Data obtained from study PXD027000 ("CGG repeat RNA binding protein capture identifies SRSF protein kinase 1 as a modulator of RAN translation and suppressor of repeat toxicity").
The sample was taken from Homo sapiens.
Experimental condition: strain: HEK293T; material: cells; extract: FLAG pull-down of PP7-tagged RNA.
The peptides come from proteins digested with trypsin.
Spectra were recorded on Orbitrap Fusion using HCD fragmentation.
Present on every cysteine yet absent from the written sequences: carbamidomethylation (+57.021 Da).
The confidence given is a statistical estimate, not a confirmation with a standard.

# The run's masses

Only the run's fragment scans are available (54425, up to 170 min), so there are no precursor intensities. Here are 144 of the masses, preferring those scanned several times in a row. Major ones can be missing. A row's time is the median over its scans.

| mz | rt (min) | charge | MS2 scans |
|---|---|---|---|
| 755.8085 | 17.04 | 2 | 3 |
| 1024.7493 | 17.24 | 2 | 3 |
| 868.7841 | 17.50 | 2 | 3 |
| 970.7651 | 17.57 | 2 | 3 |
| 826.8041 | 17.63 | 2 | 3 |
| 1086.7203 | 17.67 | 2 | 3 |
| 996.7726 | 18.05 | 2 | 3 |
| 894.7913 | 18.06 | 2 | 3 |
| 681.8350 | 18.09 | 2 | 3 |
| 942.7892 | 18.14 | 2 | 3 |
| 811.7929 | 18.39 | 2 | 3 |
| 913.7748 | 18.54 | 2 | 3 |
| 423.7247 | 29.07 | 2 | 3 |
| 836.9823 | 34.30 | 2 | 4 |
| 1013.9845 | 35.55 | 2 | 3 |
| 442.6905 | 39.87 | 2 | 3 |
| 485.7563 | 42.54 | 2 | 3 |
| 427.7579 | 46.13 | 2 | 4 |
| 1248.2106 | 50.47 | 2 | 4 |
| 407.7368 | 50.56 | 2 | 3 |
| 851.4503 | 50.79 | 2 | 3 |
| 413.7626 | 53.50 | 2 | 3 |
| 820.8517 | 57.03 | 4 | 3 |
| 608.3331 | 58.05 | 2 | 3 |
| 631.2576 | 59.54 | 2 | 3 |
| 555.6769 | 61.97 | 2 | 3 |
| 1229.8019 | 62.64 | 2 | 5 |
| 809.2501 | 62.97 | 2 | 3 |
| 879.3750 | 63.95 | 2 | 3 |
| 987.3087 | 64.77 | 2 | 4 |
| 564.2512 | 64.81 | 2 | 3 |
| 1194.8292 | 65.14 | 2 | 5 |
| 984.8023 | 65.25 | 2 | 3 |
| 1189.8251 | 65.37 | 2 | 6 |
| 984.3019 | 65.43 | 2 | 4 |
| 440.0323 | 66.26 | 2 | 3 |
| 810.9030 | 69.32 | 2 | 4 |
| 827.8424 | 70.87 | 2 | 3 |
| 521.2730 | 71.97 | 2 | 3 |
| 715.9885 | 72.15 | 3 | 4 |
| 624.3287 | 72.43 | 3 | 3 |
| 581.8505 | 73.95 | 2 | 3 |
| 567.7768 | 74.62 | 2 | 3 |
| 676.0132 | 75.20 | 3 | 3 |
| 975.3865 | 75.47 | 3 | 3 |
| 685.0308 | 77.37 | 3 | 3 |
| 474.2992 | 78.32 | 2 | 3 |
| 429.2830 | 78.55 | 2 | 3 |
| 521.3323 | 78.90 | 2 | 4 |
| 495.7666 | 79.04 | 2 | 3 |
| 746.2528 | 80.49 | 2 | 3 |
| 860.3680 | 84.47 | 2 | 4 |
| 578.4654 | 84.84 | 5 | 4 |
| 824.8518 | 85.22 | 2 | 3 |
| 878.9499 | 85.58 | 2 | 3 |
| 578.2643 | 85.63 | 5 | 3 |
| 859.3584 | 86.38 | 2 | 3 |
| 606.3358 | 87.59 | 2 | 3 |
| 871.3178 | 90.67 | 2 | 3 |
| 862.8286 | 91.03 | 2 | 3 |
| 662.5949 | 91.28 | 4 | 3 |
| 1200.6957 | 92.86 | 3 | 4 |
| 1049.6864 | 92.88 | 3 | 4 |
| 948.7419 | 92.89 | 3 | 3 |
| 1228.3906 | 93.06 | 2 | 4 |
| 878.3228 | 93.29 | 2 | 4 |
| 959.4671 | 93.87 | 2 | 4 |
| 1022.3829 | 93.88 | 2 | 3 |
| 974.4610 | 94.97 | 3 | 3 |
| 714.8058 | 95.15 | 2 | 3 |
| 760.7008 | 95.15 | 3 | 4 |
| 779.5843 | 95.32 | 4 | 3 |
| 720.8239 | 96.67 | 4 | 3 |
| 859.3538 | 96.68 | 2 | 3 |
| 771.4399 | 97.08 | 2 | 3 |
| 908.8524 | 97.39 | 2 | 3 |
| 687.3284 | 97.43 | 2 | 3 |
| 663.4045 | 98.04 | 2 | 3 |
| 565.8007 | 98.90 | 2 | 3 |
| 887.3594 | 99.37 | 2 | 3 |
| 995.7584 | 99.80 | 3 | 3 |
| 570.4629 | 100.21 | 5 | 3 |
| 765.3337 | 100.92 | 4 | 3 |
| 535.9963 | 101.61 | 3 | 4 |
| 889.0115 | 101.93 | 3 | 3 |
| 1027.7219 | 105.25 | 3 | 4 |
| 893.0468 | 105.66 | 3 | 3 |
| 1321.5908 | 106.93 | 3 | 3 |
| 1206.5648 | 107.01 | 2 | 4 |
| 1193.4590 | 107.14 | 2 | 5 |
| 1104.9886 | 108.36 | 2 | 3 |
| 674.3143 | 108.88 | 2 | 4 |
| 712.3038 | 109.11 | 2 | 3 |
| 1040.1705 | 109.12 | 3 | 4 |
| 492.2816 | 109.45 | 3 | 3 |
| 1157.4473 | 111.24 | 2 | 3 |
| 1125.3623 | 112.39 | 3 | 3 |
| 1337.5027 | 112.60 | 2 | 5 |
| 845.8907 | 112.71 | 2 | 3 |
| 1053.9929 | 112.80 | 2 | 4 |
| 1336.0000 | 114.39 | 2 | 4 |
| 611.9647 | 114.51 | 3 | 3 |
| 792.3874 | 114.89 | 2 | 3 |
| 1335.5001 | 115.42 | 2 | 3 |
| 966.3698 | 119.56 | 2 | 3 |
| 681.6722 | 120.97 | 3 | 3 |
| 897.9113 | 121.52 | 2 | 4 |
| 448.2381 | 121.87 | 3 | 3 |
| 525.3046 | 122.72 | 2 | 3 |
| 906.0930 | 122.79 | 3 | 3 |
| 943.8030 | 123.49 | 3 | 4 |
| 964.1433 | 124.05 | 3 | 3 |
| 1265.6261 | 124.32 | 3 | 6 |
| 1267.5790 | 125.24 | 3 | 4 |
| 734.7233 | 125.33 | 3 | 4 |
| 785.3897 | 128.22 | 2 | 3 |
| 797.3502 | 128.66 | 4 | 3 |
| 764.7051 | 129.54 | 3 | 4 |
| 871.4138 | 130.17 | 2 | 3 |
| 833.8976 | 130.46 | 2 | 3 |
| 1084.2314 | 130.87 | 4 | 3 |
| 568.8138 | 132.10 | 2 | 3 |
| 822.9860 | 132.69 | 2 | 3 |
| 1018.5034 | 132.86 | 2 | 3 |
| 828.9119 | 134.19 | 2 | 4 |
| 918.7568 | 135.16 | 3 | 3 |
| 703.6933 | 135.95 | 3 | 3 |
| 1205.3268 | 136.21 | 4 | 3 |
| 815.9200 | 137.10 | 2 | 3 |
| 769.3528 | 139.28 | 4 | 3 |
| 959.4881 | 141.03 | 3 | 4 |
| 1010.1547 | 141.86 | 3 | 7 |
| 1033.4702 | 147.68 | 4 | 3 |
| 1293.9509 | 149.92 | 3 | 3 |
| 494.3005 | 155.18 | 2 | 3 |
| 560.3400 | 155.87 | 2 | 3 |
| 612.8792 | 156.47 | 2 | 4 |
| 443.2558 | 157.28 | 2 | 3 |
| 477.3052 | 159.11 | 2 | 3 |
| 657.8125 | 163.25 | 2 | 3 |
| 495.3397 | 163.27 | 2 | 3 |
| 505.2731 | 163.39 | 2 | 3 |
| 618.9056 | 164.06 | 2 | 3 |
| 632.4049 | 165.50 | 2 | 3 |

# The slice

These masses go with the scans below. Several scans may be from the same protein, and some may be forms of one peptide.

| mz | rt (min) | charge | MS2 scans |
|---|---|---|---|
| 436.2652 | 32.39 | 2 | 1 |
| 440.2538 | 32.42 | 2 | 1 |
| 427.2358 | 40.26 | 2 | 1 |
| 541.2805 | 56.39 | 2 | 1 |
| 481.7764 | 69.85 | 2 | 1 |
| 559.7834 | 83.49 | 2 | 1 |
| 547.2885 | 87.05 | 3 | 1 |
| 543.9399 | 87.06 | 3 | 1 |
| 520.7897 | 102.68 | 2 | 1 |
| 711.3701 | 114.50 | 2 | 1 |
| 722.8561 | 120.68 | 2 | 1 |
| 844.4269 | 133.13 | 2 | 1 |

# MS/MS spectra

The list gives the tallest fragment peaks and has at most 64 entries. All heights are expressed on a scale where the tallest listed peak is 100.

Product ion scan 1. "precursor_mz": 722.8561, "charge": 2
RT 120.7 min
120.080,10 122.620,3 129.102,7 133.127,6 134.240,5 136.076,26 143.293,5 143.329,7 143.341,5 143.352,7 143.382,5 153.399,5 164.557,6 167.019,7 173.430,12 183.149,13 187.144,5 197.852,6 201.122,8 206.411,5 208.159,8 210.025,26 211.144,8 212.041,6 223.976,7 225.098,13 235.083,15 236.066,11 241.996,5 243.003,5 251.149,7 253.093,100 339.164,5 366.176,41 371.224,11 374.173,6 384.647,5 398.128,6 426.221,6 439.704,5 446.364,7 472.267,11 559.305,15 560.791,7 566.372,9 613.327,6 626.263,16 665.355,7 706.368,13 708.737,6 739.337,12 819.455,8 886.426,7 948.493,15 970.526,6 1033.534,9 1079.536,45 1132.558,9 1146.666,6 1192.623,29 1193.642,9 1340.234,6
Peak annotations: {"208.159": "y2", "371.224": "y3", "472.267": "y4", "559.305": "y5", "706.368": "y6", "819.455": "y7", "948.493": "y8", "1079.536": "y9", "1192.623": "y10", "665.355": "y11²⁺", "253.093": "b2", "366.176": "b3", "626.263": "b5", "739.337": "b6", "886.426": "b7", "133.127": "y1-H2O", "235.083": "b2-H2O", "225.098": "a2", "251.149": "internal-HI", "374.173": "internal-IME", "120.080": "imm(F)", "136.076": "imm(Y)"}
Peptide: DHIMEIFSTYGK[Label:2H(4)] (very strong)
Protein: RNA-binding protein with serine-rich domain 1 (RNPS1, Q15287)

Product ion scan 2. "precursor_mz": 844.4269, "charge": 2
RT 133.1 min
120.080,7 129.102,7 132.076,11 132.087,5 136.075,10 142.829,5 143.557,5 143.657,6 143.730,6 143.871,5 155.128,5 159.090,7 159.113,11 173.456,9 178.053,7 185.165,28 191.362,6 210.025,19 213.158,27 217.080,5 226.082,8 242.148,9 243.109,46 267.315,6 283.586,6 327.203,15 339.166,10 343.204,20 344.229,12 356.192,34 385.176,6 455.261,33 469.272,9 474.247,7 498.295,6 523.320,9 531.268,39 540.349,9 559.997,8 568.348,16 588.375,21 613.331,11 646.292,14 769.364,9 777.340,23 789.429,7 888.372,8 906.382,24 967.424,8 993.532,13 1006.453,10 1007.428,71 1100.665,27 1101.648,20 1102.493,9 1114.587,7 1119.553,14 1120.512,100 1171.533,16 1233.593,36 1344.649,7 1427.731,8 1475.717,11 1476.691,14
Peak annotations: {"155.128": "y1", "343.204": "y3", "474.247": "y4", "531.268": "y5", "646.292": "y6", "777.340": "y7", "906.382": "y8", "1007.428": "y9", "1120.512": "y10", "1233.593": "y11", "1475.717": "y13", "213.158": "b2", "327.203": "b3", "455.261": "b4", "568.348": "b5", "888.372": "y8-H2O", "1102.493": "y10-H2O", "1344.649": "y12-NH3", "185.165": "a2", "540.349": "a5", "242.148": "internal-QI", "243.109": "internal-NQ", "356.192": "internal-INQ"}
Peptide: VINQILTEMDGMSTK[Label:13C(6)15N(2)] (very strong)
Protein: Transitional endoplasmic reticulum ATPase (VCP, P55072)

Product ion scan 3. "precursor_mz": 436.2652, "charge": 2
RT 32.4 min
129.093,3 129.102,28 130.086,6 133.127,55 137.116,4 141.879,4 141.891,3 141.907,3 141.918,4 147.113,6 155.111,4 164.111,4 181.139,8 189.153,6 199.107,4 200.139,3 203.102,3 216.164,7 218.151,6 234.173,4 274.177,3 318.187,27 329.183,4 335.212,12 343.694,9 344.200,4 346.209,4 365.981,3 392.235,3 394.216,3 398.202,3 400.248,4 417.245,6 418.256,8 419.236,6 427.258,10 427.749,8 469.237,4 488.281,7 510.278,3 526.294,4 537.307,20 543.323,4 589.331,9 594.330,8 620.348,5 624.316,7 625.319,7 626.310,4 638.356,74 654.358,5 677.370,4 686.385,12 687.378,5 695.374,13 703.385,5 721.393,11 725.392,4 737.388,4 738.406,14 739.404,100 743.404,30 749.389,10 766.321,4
Peak annotations: {"181.139": "y1", "335.212": "y3", "537.307": "y5", "638.356": "y6", "739.404": "y7", "234.173": "b2", "164.111": "y1-NH3", "318.187": "y3-NH3", "620.348": "y6-H2O", "721.393": "y7-H2O", "216.164": "b2-H2O", "418.256": "b4-H2O", "427.258": "precursor-H2O²⁺", "427.749": "precursor-NH3²⁺", "199.107": "internal-TP", "203.102": "internal-TT"}
Peptide: K[Label:2H(4)]TTTTPGR[Label:13C(6)] (very strong)
Protein: High mobility group protein HMG-I/HMG-Y (HMGA1, P17096)

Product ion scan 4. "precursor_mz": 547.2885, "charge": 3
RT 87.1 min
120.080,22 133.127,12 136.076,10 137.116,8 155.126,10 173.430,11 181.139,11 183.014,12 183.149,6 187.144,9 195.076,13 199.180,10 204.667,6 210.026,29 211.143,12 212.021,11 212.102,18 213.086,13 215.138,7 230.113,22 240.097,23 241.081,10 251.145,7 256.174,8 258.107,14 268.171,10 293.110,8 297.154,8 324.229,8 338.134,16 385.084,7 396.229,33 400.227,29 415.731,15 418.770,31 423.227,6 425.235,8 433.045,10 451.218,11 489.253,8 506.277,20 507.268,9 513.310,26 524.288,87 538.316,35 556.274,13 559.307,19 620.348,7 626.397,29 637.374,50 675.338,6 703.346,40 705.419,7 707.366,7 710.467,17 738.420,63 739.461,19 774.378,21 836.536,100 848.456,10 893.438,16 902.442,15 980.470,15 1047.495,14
Peak annotations: {"181.139": "y1", "268.171": "y2", "396.229": "y3", "524.288": "y4", "637.374": "y5", "738.420": "y6", "425.235": "b3", "556.274": "b4", "703.346": "b5", "774.378": "b6", "902.442": "b7", "251.145": "y2-NH3", "506.277": "y4-H2O", "507.268": "y4-NH3", "620.348": "y5-NH3", "848.456": "y7-H2O", "120.080": "imm(F)", "136.076": "imm(Y)"}
Peptide: K[Label:2H(4)]YEMFAQTLQQSR[Label:13C(6)] (very strong)
Protein: Transitional endoplasmic reticulum ATPase (VCP, P55072)

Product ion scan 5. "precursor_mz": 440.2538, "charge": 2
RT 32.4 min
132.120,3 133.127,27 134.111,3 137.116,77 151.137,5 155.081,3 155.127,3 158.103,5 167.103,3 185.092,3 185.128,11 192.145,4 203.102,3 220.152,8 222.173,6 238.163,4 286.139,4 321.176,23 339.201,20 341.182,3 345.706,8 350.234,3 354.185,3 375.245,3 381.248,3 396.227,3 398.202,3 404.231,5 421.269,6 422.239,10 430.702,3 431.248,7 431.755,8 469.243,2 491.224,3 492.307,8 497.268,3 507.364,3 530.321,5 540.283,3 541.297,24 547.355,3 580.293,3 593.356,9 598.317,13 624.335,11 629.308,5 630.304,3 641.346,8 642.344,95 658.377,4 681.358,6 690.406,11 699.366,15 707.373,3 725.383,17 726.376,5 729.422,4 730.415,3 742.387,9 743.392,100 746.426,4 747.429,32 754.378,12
Peak annotations: {"185.128": "y1", "339.201": "y3", "642.344": "y6", "743.392": "y7", "238.163": "b2", "422.239": "y4-H2O", "624.335": "y6-H2O", "725.383": "y7-H2O", "220.152": "b2-H2O", "431.248": "precursor-H2O²⁺", "155.081": "internal-PG", "185.092": "internal-TT-H2O", "203.102": "internal-TT"}
Peptide: K[Label:13C(6)15N(2)]TTTTPGR[Label:13C(6)15N(4)] (very strong)
Protein: High mobility group protein HMG-I/HMG-Y (HMGA1, P17096)

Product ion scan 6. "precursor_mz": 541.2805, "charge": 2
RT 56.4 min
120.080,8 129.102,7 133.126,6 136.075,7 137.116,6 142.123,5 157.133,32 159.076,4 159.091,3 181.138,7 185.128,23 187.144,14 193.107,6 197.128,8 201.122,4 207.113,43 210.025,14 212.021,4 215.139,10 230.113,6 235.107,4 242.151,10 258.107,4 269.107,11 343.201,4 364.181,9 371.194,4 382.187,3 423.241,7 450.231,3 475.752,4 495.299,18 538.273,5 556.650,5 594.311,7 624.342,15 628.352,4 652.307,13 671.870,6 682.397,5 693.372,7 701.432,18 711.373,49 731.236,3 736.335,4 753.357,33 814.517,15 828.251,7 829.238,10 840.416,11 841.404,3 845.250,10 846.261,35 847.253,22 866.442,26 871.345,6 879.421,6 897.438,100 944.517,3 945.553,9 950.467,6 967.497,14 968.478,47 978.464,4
Peak annotations: {"181.138": "y1", "495.299": "y4", "624.342": "y5", "711.373": "y6", "840.416": "y7", "897.438": "y8", "968.478": "y9", "185.128": "b2", "242.151": "b3", "371.194": "b4", "879.421": "y8-H2O", "950.467": "y9-H2O", "157.133": "a2", "343.201": "a4", "258.107": "internal-AGE"}
Peptide: LAGESESNLR[Label:13C(6)] (very strong)
Protein: Transitional endoplasmic reticulum ATPase (VCP, P55072)

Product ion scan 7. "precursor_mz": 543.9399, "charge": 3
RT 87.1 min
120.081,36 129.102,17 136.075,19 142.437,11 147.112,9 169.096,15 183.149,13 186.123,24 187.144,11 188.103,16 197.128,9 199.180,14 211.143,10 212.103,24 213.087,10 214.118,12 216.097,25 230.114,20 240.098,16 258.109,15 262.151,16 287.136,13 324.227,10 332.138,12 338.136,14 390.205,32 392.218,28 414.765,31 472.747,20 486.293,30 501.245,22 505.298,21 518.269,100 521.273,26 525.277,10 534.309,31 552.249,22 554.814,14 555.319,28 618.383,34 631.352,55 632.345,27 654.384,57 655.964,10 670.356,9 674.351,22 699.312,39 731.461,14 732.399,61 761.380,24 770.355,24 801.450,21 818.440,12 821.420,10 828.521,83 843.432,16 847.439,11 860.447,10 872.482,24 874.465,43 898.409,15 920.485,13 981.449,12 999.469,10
Peak annotations: {"262.151": "y2", "390.205": "y3", "518.269": "y4", "631.352": "y5", "732.399": "y6", "860.447": "y7", "552.249": "b4", "699.312": "b5", "770.355": "b6", "898.409": "b7", "999.469": "b8", "501.245": "y4-NH3", "843.432": "y7-NH3", "981.449": "b8-H2O", "120.081": "imm(F)", "136.075": "imm(Y)"}
Peptide: KYEMFAQTLQQSR (very strong)
Protein: Transitional endoplasmic reticulum ATPase (VCP, P55072)

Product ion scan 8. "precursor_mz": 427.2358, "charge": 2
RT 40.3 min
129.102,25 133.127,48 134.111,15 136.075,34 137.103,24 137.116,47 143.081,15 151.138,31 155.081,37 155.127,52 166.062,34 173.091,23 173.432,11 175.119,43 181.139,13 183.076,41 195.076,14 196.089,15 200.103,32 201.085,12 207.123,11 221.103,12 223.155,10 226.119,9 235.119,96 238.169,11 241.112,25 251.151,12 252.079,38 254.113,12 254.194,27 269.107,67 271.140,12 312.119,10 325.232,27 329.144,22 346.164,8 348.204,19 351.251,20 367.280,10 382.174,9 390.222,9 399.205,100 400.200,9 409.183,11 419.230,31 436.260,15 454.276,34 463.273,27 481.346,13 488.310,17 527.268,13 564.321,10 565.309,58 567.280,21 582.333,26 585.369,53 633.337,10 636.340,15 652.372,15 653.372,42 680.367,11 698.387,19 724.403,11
Peak annotations: {"151.138": "y1", "238.169": "y2", "351.251": "y3", "488.310": "y4", "585.369": "y5", "269.107": "b2", "133.127": "y1-H2O", "134.111": "y1-NH3", "241.112": "a2"}
Peptide: MHPHLSK[Label:2H(4)] (moderate)
Protein: RNA-binding protein with serine-rich domain 1 (RNPS1, Q15287), if the peptide is right

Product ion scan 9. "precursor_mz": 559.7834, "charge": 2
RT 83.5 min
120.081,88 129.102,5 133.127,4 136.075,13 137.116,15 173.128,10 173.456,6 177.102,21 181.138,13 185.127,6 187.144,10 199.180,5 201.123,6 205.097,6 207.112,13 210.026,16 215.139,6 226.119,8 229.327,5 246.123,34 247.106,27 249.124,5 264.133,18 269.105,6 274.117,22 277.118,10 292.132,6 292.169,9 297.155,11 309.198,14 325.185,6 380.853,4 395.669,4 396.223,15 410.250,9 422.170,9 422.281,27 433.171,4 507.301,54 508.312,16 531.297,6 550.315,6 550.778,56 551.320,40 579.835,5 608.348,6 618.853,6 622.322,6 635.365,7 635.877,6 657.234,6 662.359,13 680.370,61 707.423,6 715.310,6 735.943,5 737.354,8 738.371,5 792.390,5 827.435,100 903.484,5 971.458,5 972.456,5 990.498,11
Peak annotations: {"181.138": "y1", "309.198": "y2", "422.281": "y3", "551.320": "y4", "680.370": "y5", "827.435": "y6", "990.498": "y7", "292.132": "b2", "292.169": "y2-NH3", "662.359": "y5-H2O", "274.117": "b2-H2O", "422.170": "b3-NH3", "264.133": "a2", "550.778": "precursor-H2O²⁺", "249.124": "internal-FE-CO", "277.118": "internal-FE", "120.081": "imm(F)", "136.075": "imm(Y)"}
Peptide: QYFEEIQR[Label:13C(6)] (very strong)
Protein: Nuclear receptor coactivator 5 (NCOA5, Q9HCD5)

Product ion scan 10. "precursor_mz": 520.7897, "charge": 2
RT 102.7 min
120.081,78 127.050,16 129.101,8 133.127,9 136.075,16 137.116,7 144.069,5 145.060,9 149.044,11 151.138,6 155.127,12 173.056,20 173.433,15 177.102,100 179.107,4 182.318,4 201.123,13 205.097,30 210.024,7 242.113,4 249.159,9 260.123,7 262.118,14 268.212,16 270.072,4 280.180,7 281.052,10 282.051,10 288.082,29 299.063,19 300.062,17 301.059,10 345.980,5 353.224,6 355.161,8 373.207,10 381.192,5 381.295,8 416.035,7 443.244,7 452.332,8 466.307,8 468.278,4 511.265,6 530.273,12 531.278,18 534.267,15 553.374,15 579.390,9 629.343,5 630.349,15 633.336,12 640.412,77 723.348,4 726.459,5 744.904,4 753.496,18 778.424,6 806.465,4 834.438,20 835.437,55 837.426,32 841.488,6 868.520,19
Peak annotations: {"155.127": "y1", "268.212": "y2", "381.295": "y3", "452.332": "y4", "553.374": "y5", "640.412": "y6", "753.496": "y7", "868.520": "y8", "173.056": "b2", "288.082": "b3", "137.116": "y1-H2O", "270.072": "b3-H2O", "145.060": "a2", "242.113": "internal-STA-H2O", "260.123": "internal-STA", "373.207": "internal-LSTA"}
Peptide: GDDLSTAILK[Label:13C(6)15N(2)] (very strong)
Protein: Transitional endoplasmic reticulum ATPase (VCP, P55072)

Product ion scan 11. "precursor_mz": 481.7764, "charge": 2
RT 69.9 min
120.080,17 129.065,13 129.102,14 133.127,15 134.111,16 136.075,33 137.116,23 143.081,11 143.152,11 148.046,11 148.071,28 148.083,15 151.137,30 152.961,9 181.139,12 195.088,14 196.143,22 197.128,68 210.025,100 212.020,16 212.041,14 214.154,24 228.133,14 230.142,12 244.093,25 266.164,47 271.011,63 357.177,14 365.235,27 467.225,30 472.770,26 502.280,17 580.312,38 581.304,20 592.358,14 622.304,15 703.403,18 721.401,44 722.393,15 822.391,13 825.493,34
Peak annotations: {"151.137": "y1", "266.164": "y2", "365.235": "y3", "592.358": "y5", "721.401": "y6", "133.127": "y1-H2O", "134.111": "y1-NH3", "467.225": "b4-H2O", "580.312": "b5-H2O", "214.154": "a2", "472.770": "precursor-H2O²⁺", "357.177": "internal-IEN"}
Peptide: QIENIVDK[Label:2H(4)] (very strong)
Protein: Large subunit GTPase 1 homolog (LSG1, Q9H089)

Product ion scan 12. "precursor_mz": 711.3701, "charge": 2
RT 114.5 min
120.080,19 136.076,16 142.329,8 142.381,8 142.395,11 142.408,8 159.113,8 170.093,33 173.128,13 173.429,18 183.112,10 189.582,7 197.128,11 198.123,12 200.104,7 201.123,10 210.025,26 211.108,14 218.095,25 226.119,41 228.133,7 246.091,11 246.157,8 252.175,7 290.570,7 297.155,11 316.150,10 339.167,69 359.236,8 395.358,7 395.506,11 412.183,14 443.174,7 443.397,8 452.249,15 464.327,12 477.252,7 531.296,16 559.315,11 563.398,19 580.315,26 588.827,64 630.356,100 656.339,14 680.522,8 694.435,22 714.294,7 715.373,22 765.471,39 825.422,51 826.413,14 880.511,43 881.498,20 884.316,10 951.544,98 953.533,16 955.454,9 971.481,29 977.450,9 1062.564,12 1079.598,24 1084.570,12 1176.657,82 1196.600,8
Peak annotations: {"252.175": "y2", "464.327": "y4", "563.398": "y5", "694.435": "y6", "765.471": "y7", "880.511": "y8", "951.544": "y9", "1079.598": "y10", "1176.657": "y11", "588.827": "y11²⁺", "246.091": "b2", "1062.564": "y10-NH3", "531.296": "y10-H2O²⁺", "580.315": "y11-NH3²⁺", "218.095": "a2", "297.155": "internal-PQA", "412.183": "internal-PQAD"}
Peptide: NMPQADAMVLVAR[Label:13C(6)] (very strong)
Protein: Nuclear receptor coactivator 5 (NCOA5, Q9HCD5)

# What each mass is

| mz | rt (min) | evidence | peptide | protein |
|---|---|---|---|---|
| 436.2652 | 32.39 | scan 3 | K[Label:2H(4)]TTTTPGR[Label:13C(6)] | HMGA1 |
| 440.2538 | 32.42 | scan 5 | K[Label:13C(6)15N(2)]TTTTPGR[Label:13C(6)15N(4)] | HMGA1 |
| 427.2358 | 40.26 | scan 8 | MHPHLSK[Label:2H(4)] (uncertain) | RNPS1, if the peptide is right |
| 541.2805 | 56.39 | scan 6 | LAGESESNLR[Label:13C(6)] | VCP |
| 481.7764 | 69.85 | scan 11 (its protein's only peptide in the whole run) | QIENIVDK[Label:2H(4)] | LSG1 (rests on one peptide) |
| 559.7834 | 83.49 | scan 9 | QYFEEIQR[Label:13C(6)] | NCOA5 |
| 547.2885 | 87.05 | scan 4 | K[Label:2H(4)]YEMFAQTLQQSR[Label:13C(6)] | VCP |
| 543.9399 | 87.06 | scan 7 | KYEMFAQTLQQSR | VCP |
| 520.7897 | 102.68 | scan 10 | GDDLSTAILK[Label:13C(6)15N(2)] | VCP |
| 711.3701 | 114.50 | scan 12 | NMPQADAMVLVAR[Label:13C(6)] | NCOA5 |
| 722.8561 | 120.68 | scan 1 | DHIMEIFSTYGK[Label:2H(4)] | RNPS1 |
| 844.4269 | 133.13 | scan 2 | VINQILTEMDGMSTK[Label:13C(6)15N(2)] | VCP |

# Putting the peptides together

- Scans 2, 4, 6, 7 and 10: 4 peptides of Transitional endoplasmic reticulum ATPase (VCP, P55072). These scans cover residues 9-18, 278-287, 600-614 and 754-766 of its 806 residues.
- Scans 9 and 12: 2 peptides of Nuclear receptor coactivator 5 (NCOA5, Q9HCD5). These scans cover residues 183-190 and 280-292 of its 579 residues.